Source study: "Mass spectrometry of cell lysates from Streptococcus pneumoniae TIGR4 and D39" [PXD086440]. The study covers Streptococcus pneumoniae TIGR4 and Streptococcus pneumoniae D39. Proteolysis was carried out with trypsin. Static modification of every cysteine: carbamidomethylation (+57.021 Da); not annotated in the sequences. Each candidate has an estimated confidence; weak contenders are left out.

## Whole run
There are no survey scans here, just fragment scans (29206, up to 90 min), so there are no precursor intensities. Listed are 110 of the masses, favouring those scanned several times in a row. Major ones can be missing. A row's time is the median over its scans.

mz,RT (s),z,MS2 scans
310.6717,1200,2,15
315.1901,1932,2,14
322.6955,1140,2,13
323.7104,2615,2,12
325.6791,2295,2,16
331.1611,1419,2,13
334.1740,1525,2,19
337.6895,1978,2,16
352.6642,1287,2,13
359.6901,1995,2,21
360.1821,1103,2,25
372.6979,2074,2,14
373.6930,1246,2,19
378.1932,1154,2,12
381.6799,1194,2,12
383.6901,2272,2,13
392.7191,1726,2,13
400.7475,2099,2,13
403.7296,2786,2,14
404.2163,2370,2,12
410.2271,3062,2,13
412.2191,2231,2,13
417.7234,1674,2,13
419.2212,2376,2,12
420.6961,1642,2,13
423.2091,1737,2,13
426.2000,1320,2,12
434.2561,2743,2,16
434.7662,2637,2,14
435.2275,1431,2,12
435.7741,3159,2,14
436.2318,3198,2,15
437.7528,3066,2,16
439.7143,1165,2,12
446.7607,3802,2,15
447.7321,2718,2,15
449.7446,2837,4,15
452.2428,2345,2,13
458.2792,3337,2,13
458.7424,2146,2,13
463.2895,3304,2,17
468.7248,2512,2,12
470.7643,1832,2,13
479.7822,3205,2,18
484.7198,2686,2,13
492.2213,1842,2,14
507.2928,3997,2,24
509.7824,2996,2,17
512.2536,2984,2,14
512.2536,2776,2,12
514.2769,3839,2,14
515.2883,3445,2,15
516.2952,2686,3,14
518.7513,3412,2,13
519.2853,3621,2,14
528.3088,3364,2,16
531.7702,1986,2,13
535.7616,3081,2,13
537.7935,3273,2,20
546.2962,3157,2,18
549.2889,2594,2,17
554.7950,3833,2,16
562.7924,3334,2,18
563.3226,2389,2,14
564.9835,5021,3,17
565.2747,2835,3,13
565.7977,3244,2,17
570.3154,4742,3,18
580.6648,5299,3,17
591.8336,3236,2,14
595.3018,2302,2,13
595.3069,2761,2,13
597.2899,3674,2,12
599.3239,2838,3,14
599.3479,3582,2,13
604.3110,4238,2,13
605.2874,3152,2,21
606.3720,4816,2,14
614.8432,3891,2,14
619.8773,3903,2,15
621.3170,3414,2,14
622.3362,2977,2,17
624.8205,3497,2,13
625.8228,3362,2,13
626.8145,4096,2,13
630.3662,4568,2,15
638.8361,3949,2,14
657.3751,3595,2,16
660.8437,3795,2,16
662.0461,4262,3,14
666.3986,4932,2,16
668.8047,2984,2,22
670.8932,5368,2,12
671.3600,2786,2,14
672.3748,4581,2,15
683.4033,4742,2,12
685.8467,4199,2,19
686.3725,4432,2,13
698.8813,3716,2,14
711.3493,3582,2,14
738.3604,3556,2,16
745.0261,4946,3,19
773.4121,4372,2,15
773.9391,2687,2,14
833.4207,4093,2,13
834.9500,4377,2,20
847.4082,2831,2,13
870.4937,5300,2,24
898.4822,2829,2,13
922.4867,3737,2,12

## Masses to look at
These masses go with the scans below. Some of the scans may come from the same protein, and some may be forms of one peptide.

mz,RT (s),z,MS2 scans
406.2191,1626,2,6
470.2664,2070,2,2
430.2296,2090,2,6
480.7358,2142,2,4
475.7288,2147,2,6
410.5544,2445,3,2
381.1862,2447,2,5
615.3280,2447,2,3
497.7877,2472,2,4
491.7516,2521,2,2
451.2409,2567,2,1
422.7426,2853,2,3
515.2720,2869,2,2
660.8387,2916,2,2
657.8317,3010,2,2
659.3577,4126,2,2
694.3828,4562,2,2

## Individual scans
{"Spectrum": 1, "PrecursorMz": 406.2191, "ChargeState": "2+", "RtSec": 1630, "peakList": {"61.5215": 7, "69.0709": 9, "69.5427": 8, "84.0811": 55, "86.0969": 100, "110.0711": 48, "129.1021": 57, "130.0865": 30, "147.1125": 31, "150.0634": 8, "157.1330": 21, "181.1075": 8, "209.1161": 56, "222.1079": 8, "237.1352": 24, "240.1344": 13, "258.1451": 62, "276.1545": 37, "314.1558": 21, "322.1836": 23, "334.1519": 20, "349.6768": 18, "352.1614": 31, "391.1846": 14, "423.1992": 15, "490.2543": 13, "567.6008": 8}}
Peptide candidates:
#1 IAHVDEK | firm, 99%
From: Dipeptidase PepV (pepV, A0A0H2ZMN4)
Ion assignments: 86.0969 is imm(L/I), 258.1451 is y2-H2O, 129.1021 is y1-H2O, 84.0811 is imm(K-NH3), 110.0711 is imm(H), 276.1545 is y2, 352.1614 is int HVD, 147.1125 is y1, 130.0865 is y1-NH3, 237.1352 is int HV, 322.1836 is b3, 157.1330 is a2, 314.1558 is y5^2, 349.6768 is y6^2, 423.1992 is int AHVD, 391.1846 is y3, 490.2543 is y4

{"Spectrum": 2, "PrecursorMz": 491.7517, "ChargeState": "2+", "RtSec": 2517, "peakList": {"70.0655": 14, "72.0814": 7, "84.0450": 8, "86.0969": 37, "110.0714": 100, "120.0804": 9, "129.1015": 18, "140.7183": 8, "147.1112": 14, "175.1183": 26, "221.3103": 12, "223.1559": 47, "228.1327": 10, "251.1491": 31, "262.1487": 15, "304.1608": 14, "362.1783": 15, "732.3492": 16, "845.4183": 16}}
Peptide candidates:
#1 HLEGLEER | good, 90%
From: Chromosomal replication initiator protein DnaA (dnaA, A0AA44MUH0)
Ion assignments: 110.0714 is imm(H), 223.1559 is a2, 86.0969 is imm(L/I), 251.1491 is b2, 175.1183 is y1, 732.3492 is y6, 362.1783 is b3-H2O, 304.1608 is y2, 84.0450 is imm(E-H2O)

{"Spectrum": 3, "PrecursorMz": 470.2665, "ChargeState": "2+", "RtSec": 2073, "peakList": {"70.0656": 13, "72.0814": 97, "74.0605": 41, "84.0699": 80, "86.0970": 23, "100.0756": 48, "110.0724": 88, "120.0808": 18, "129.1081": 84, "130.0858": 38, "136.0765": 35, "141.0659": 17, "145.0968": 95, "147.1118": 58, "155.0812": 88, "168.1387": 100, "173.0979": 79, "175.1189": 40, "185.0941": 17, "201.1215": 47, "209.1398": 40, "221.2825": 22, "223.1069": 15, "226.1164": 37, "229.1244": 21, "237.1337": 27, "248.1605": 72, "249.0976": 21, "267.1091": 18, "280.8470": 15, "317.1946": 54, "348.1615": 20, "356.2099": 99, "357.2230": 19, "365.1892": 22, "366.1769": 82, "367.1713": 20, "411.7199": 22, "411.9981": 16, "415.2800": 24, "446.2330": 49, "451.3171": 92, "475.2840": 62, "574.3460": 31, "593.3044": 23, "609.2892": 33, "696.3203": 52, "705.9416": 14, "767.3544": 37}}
Peptide candidates:
#1 VEHVGAVTK | firm, 99%
From: UDP-N-acetylglucosamine--N-acetylmuramyl-(pentapeptide) pyrophosphoryl-undecaprenol N-acetylglucosamine transferase (murG, P0CB60)
Ion assignments: 356.2099 is y7^2, 72.0814 is imm(V), 110.0724 is imm(H), 366.1769 is b3, 248.1605 is y2, 475.2840 is y5, 147.1118 is y1, 201.1215 is a2, 74.0605 is imm(T), 130.0858 is y1-NH3, 574.3460 is y6, 593.3044 is b6, 411.7199 is y8-H2O^2, 365.1892 is int HVGA, 348.1615 is b3-H2O

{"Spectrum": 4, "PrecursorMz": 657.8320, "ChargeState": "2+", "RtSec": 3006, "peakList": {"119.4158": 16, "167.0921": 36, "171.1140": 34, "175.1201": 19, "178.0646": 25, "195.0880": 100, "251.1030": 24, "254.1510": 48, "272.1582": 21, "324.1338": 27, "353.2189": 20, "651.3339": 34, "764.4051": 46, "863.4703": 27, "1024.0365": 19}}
Peptide candidates:
#1 GHEQVIGGGTFGR | firm, 99%
From: Dipeptidase PepV (pepV, A0A0H2ZMN4)
Ion assignments: 195.0880 is b2, 764.4051 is y8, 167.0921 is a2, 651.3339 is y7, 171.1140 is int IG, 863.4703 is y9, 324.1338 is b3, 175.1201 is y1

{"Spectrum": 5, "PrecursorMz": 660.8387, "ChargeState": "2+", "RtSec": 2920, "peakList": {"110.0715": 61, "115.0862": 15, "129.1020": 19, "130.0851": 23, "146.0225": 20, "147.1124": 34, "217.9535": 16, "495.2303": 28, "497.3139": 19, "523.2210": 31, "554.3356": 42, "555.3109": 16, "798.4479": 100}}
Peptide candidates:
#1 ADAQHPFGPGPVK | good, 90%
From: Dipeptidase PepV (pepV, A0A0H2ZMN4)
Ion assignments: 798.4479 is y8, 110.0715 is imm(H), 554.3356 is y6, 147.1124 is y1, 523.2210 is b5, 495.2303 is a5, 130.0851 is y1-NH3, 129.1020 is y1-H2O, 497.3139 is y5

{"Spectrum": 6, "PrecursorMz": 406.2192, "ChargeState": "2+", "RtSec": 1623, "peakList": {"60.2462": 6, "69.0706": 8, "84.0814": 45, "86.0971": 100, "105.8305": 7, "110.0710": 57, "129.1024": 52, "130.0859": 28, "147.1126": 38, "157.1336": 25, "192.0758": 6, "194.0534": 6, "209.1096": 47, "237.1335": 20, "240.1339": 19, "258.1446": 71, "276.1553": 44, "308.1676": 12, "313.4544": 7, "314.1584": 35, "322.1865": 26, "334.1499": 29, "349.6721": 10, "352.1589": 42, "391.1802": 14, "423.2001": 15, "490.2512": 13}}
The same precursor as scan 1 and at about the same time. The peaks in common include scan 1's b3, y1, y2, y3, y4 and y5^2.
Peptide candidates:
#1 IAHVDEK | firm, 99%
From: Dipeptidase PepV (pepV, A0A0H2ZMN4)
Ion assignments: 86.0971 is imm(L/I), 258.1446 is y2-H2O, 110.0710 is imm(H), 129.1024 is y1-H2O, 84.0814 is imm(K-NH3), 276.1553 is y2, 352.1589 is int HVD, 147.1126 is y1, 314.1584 is y5^2, 130.0859 is y1-NH3, 322.1865 is b3, 157.1336 is a2, 237.1335 is int HV, 423.2001 is int AHVD, 391.1802 is y3, 490.2512 is y4

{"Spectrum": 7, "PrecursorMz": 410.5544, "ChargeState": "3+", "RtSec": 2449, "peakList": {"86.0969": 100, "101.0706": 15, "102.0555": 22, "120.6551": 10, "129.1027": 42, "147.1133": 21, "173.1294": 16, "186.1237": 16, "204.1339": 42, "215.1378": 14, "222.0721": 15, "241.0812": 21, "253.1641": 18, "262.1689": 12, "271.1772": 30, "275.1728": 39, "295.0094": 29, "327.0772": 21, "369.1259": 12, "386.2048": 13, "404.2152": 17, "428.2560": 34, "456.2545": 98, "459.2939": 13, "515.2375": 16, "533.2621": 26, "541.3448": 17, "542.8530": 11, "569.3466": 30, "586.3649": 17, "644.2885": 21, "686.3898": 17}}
Peptide candidates:
#1 LRGELQEEAGK | firm, 99%
From: Dipeptidase PepV (pepV, A0A0H2ZMN4)
Ion assignments: 86.0969 is imm(L/I), 456.2545 is b4, 204.1339 is y2, 129.1027 is y1-H2O, 275.1728 is y3, 569.3466 is b5, 533.2621 is y5, 102.0555 is imm(E), 644.2885 is y6-NH3, 147.1133 is y1, 253.1641 is b2-NH3, 404.2152 is y4, 541.3448 is a5, 515.2375 is y5-H2O, 186.1237 is y2-H2O, 101.0706 is imm(Q), 386.2048 is y4-H2O

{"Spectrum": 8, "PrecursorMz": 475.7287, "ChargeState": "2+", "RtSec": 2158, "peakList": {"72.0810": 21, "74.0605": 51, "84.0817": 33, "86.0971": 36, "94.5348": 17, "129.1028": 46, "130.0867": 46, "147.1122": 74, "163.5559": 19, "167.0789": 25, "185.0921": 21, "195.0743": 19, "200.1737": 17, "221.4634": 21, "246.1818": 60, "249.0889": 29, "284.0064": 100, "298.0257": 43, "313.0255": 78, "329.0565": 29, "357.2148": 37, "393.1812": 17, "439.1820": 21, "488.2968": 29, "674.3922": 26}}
Peptide candidates: unidentified

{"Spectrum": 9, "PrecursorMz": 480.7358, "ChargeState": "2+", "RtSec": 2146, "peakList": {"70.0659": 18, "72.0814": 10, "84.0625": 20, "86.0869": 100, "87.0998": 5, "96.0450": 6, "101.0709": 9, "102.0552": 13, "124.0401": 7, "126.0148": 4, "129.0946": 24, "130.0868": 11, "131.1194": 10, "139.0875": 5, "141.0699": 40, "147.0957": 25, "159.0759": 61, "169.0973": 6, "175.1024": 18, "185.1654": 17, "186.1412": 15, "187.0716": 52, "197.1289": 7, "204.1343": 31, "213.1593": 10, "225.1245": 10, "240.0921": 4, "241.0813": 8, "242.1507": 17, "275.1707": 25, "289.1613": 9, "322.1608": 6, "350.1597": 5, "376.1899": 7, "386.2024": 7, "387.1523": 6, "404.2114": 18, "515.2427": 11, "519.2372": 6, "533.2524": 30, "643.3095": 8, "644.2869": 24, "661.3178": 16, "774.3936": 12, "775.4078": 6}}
Relative to scan 7, this peptide measures about 269.18 Da lighter. Shared peaks include that scan's y2, y3, y4 and y5. Shifted by that mass: scan 7's b4 to 187.0716 (b2 here).
Peptide candidates:
#1 GELQEEAGK | firm, 99%
From: Dipeptidase PepV (pepV, A0A0H2ZMN4)
Ion assignments: 159.0759 is a2, 187.0716 is b2, 204.1343 is y2, 533.2524 is y5, 275.1707 is y3, 644.2869 is y6-NH3, 404.2114 is y4, 242.1507 is int LQ, 661.3178 is y6, 102.0552 is imm(E), 774.3936 is y7, 515.2427 is y5-H2O, 130.0868 is y1-NH3, 101.0709 is imm(Q), 643.3095 is y6-H2O, 386.2024 is y4-H2O, 387.1523 is int QEE, 322.1608 is y6-H2O^2

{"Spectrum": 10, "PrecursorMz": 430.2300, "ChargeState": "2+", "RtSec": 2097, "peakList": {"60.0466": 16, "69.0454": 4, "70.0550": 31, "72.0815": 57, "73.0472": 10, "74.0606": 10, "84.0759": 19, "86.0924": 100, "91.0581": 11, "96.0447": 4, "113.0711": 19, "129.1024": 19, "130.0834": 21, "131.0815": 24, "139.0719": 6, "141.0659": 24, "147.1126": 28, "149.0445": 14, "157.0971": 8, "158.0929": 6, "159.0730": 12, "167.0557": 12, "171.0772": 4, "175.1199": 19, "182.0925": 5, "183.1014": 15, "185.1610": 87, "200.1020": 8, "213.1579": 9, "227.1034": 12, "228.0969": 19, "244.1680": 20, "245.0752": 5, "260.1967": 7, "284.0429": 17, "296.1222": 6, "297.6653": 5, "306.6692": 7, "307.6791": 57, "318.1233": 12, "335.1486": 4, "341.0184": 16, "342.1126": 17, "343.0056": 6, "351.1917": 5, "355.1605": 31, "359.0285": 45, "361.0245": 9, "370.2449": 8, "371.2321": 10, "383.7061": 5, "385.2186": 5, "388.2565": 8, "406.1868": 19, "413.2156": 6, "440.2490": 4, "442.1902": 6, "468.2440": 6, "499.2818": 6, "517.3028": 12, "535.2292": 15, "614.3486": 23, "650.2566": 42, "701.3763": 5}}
Peptide candidates:
#1 GTSPEQIK | firm, 99%
From: Dipeptidase PepV (pepV, A0A0H2ZMN4)
Ion assignments: 307.6791 is y5^2, 355.1605 is int PEQ, 147.1126 is y1, 131.0815 is a2, 141.0659 is b2-H2O, 614.3486 is y5, 228.0969 is b3-H2O, 129.1024 is y1-H2O, 517.3028 is y4, 74.0606 is imm(T), 371.2321 is y3-NH3, 370.2449 is y3-H2O, 388.2565 is y3, 260.1967 is y2, 442.1902 is int SPEQ, 499.2818 is y4-H2O, 468.2440 is int PEQI, 351.1917 is y6^2, 701.3763 is y6

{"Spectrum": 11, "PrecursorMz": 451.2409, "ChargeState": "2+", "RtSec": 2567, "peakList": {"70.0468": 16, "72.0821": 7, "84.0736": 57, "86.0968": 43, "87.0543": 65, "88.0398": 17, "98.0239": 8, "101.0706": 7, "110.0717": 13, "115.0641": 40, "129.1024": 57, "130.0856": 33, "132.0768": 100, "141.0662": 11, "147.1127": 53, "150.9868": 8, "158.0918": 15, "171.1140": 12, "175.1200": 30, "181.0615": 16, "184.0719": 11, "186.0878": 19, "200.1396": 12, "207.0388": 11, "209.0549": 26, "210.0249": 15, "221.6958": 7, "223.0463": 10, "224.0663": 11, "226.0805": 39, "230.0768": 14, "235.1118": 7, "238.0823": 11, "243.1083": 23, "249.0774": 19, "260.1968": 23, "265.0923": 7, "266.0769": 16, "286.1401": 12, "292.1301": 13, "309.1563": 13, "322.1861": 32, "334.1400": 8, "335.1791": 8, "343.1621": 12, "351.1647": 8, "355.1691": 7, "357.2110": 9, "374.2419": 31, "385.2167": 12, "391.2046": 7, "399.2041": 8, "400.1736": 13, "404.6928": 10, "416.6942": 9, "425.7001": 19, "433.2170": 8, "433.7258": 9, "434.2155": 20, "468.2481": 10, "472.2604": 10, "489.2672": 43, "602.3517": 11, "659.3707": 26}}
Peptide candidates:
#1 NQGLDNLK | firm, 99%
From: ABC transporter, substrate-binding protein (SPD_0150, A0A0H2ZR50)
Ion assignments: 87.0543 is a1, 129.1024 is y1-H2O, 147.1127 is y1, 86.0968 is imm(L/I), 489.2672 is y4, 226.0805 is b2-NH3, 130.0856 is y1-NH3, 374.2419 is y3, 659.3707 is y6, 260.1968 is y2, 243.1083 is b2, 88.0398 is imm(D), 286.1401 is int GLD, 343.1621 is int LDN, 385.2167 is y7-H2O^2, 602.3517 is y5, 357.2110 is y3-NH3, 101.0706 is imm(Q)

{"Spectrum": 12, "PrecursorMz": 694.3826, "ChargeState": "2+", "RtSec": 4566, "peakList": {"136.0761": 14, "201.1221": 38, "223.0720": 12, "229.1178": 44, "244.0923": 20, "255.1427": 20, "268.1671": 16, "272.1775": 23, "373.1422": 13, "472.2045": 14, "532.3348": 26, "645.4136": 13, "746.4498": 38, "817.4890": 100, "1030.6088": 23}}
Peptide candidates:
#1 VEENVATIFLPR | firm, 99%
From: Chromosomal replication initiator protein DnaA (dnaA, A0AA44MUH0)
Ion assignments: 817.4890 is y7, 229.1178 is b2, 746.4498 is y6, 201.1221 is a2, 532.3348 is y4, 1030.6088 is y9, 255.1427 is y2-NH3, 244.0923 is int EN, 472.2045 is b4, 645.4136 is y5

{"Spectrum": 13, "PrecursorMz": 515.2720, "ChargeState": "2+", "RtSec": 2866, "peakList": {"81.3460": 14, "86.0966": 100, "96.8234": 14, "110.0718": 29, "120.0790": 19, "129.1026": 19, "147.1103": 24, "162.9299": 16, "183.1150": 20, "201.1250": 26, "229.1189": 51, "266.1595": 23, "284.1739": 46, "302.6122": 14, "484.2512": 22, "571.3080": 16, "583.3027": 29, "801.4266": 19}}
Peptide candidates:
#1 LDAFVAEHK | firm, 99%
From: Dipeptidase PepV (pepV, A0A0H2ZMN4)
Ion assignments: 86.0966 is imm(L/I), 229.1189 is b2, 284.1739 is y2, 110.0718 is imm(H), 201.1250 is a2, 147.1103 is y1, 266.1595 is y2-H2O, 484.2512 is y4, 129.1026 is y1-H2O, 801.4266 is y7, 120.0790 is imm(F)

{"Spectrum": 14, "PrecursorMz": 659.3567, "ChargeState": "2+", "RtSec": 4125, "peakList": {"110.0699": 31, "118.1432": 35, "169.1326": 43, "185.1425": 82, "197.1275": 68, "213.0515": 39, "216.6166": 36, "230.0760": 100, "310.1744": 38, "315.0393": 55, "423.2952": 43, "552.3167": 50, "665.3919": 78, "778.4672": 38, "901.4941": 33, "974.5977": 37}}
Peptide candidates:
#1 DNNPVIILEYK | firm, 99%
From: Acetoin dehydrogenase, E1 component, beta subunit (SP_1163, A0A0H2UQ21)
Ion assignments: 230.0760 is b2, 197.1275 is int PV, 169.1326 is int PV-CO, 423.2952 is int PVII, 213.0515 is b2-NH3, 310.1744 is y2, 778.4672 is y6

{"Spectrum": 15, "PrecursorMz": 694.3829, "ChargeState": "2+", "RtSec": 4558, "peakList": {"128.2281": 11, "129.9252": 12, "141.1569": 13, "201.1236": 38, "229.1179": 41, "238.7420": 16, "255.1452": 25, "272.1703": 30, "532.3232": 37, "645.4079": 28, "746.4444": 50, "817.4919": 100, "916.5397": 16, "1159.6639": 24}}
Same precursor as scan 12 and at about the same time. The peaks in common include scan 12's b2, y4, y5 and y7.
Peptide candidates:
#1 VEENVATIFLPR | firm, 99%
From: Chromosomal replication initiator protein DnaA (dnaA, A0AA44MUH0)
Ion assignments: 817.4919 is y7, 229.1179 is b2, 201.1236 is a2, 532.3232 is y4, 272.1703 is y2, 645.4079 is y5, 255.1452 is y2-NH3

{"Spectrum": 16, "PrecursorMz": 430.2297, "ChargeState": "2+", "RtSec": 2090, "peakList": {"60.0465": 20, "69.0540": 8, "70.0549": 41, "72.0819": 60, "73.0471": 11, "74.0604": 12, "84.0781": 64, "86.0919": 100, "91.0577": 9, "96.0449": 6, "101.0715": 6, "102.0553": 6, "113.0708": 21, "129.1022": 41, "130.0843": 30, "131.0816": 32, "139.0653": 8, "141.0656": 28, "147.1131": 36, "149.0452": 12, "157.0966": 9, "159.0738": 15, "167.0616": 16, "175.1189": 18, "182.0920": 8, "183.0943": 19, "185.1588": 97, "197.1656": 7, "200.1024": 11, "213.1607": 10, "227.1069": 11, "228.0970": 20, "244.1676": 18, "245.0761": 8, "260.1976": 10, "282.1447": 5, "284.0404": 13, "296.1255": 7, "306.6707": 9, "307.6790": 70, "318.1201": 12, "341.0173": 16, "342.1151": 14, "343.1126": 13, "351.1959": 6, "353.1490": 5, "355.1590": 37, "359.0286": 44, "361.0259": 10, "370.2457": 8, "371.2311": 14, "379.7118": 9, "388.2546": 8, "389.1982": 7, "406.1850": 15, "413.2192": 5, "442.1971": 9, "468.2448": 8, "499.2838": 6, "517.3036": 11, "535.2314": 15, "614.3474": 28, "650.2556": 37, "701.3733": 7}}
Same precursor as scan 10 and at about the same time. Recurring here: that scan's y1, y2, y3, y4, y5, y5^2, y6 and y6^2.
Peptide candidates:
#1 GTSPEQIK | firm, 99%
From: Dipeptidase PepV (pepV, A0A0H2ZMN4)
Ion assignments: 307.6790 is y5^2, 129.1022 is y1-H2O, 355.1590 is int PEQ, 147.1131 is y1, 131.0816 is a2, 130.0843 is y1-NH3, 141.0656 is b2-H2O, 614.3474 is y5, 228.0970 is b3-H2O, 159.0738 is b2, 371.2311 is y3-NH3, 74.0604 is imm(T), 517.3036 is y4, 260.1976 is y2, 370.2457 is y3-H2O, 388.2546 is y3, 468.2448 is int PEQI, 701.3733 is y6, 102.0553 is imm(E), 499.2838 is y4-H2O, 101.0715 is imm(Q), 351.1959 is y6^2

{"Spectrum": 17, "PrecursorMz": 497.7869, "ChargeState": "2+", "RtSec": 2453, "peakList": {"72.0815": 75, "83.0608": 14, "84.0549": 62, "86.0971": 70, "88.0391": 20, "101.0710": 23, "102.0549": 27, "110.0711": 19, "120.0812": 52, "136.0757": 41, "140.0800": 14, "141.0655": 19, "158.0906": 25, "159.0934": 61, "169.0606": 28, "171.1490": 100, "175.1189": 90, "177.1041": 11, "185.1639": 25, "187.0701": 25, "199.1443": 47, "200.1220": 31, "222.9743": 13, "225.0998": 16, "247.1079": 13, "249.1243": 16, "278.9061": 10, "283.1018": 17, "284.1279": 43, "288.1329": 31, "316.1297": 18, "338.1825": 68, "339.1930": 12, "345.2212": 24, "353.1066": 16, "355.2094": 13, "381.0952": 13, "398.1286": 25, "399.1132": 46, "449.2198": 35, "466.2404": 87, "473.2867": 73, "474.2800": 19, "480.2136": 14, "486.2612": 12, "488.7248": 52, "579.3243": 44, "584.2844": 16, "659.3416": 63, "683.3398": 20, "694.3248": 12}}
Peptide candidates:
#1 VVLVNDAHK | good, 90%
From: Acetoin dehydrogenase, E1 component, beta subunit (SP_1163, A0A0H2UQ21)
Ion assignments: 171.1490 is a2, 72.0815 is imm(V), 86.0971 is imm(L/I), 338.1825 is y3-NH3, 199.1443 is b2, 284.1279 is y5-NH3^2, 683.3398 is y6, 88.0391 is imm(D), 110.0711 is imm(H), 584.2844 is y5, 355.2094 is y3

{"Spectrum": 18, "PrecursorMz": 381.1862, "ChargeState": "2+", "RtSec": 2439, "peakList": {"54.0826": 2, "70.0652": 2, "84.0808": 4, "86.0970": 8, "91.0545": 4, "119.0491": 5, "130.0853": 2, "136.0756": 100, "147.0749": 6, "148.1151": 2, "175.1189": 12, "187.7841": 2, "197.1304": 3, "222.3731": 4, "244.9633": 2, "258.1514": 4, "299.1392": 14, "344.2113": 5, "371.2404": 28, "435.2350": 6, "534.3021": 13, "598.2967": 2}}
Peptide candidates: not identified

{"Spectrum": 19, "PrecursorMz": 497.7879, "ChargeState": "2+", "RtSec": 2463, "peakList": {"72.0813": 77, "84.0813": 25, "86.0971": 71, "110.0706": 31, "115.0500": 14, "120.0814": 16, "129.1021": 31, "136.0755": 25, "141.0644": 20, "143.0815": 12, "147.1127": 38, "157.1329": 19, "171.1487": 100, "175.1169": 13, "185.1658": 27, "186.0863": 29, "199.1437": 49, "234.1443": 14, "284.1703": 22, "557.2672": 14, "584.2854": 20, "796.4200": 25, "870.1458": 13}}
Peptide candidates:
#1 VVLVNDAHK | firm, 98%
From: Acetoin dehydrogenase, E1 component, beta subunit (SP_1163, A0A0H2UQ21)
Ion assignments: 171.1487 is a2, 72.0813 is imm(V), 86.0971 is imm(L/I), 199.1437 is b2, 147.1127 is y1, 110.0706 is imm(H), 129.1021 is y1-H2O, 84.0813 is imm(K-NH3), 796.4200 is y7, 284.1703 is y2, 584.2854 is y5

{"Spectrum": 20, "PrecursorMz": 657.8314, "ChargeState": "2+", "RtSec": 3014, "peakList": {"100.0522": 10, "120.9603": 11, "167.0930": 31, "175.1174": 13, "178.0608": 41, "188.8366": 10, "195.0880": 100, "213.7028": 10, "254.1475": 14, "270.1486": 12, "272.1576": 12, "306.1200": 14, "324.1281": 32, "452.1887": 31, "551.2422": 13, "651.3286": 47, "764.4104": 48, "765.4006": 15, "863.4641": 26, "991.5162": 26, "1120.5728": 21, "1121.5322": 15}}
Same precursor as scan 4 and at about the same time. Recurring here: scan 4's b2, b3, y1, y7, y8 and y9.
Peptide candidates:
#1 GHEQVIGGGTFGR | firm, 99%
From: Dipeptidase PepV (pepV, A0A0H2ZMN4)
Ion assignments: 195.0880 is b2, 764.4104 is y8, 651.3286 is y7, 324.1281 is b3, 167.0930 is a2, 452.1887 is b4, 991.5162 is y10, 863.4641 is y9, 1120.5728 is y11, 306.1200 is b3-H2O, 175.1174 is y1

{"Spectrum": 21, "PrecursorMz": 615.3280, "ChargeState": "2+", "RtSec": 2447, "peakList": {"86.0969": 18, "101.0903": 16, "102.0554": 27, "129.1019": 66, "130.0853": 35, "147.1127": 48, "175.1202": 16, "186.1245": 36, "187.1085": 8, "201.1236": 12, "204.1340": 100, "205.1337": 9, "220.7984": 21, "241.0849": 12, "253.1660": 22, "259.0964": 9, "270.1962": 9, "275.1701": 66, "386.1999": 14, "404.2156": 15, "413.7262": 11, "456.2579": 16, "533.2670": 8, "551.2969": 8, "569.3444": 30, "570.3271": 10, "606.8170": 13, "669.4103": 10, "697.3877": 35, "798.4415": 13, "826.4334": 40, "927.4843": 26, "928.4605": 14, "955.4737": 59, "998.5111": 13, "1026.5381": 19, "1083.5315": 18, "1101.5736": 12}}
Same neutral mass as scan 7, at another charge and at about the same time. The peaks in common include that scan's b4, b5, y1, y2, y3, y4 and y5.
Peptide candidates:
#1 LRGELQEEAGK | firm, 99%
From: Dipeptidase PepV (pepV, A0A0H2ZMN4)
Ion assignments: 204.1340 is y2, 275.1701 is y3, 129.1019 is y1-H2O, 955.4737 is b8, 147.1127 is y1, 826.4334 is b7, 186.1245 is y2-H2O, 130.0853 is y1-NH3, 697.3877 is b6, 569.3444 is b5, 102.0554 is imm(E), 927.4843 is a8, 253.1660 is b2-NH3, 1026.5381 is b9, 86.0969 is imm(L/I), 1083.5315 is b10, 456.2579 is b4, 404.2156 is y4, 386.1999 is y4-H2O, 606.8170 is parent-NH3^2, 413.7262 is b7^2, 270.1962 is b2, 533.2670 is y5, 187.1085 is y2-NH3

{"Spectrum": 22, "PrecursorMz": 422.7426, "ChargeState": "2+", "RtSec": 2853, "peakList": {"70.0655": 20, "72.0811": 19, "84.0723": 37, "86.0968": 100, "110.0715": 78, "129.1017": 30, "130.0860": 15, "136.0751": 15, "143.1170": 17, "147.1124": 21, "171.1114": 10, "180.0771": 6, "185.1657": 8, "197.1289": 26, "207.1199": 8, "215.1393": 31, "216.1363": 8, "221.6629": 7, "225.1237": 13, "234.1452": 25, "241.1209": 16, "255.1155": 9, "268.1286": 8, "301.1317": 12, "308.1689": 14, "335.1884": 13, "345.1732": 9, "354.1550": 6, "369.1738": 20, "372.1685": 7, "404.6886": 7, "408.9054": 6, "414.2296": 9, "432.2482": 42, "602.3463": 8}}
Peptide candidates:
#1 ELGLPTSK | firm, 99%
From: Dipeptidase PepV (pepV, A0A0H2ZMN4)
Ion assignments: 86.0968 is imm(L/I), 432.2482 is y4, 215.1393 is a2, 129.1017 is y1-H2O, 234.1452 is y2, 147.1124 is y1, 70.0655 is imm(P), 143.1170 is int LG-CO, 130.0860 is y1-NH3, 335.1884 is y3, 225.1237 is b2-H2O, 171.1114 is int LG, 414.2296 is parent-NH3^2, 216.1363 is y2-H2O, 602.3463 is y6

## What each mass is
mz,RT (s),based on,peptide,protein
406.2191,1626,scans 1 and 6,IAHVDEK,pepV
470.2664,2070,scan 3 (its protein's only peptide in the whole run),VEHVGAVTK,murG (rests on one peptide)
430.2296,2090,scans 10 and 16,GTSPEQIK,pepV
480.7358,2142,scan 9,GELQEEAGK,pepV
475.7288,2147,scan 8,unassigned,-
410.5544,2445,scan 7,LRGELQEEAGK,pepV
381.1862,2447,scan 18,unassigned,-
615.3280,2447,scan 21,LRGELQEEAGK,pepV
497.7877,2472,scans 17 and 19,VVLVNDAHK,"Acetoin dehydrogenase, E1 component, beta subunit (A0A0H2UQ21)"
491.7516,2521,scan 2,HLEGLEER,dnaA
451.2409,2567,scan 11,NQGLDNLK,"ABC transporter, substrate-binding protein (A0A0H2ZR50)"
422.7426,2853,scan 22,ELGLPTSK,pepV
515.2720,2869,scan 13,LDAFVAEHK,pepV
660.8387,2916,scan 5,ADAQHPFGPGPVK,pepV
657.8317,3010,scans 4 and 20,GHEQVIGGGTFGR,pepV
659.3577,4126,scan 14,DNNPVIILEYK,"Acetoin dehydrogenase, E1 component, beta subunit (A0A0H2UQ21)"
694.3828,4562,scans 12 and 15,VEENVATIFLPR,dnaA

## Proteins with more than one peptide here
- Scans 1, 4, 5, 6, 7, 9, 10, 13, 16, 20, 21 and 22: 8 peptides of Dipeptidase PepV (pepV, A0A0H2ZMN4). These scans cover residues 36-48, 136-143, 239-258, 318-324, 355-362 and 407-419 of its 466 residues.
- Scans 2, 12 and 15: 2 peptides of Chromosomal replication initiator protein DnaA (dnaA, A0AA44MUH0). These scans cover residues 14-25 and 237-244 of its 530 residues.
- Scans 14, 17 and 19: 2 peptides of Acetoin dehydrogenase, E1 component, beta subunit (SP_1163, A0A0H2UQ21). These scans cover residues 166-176 and 259-267 of its 330 residues.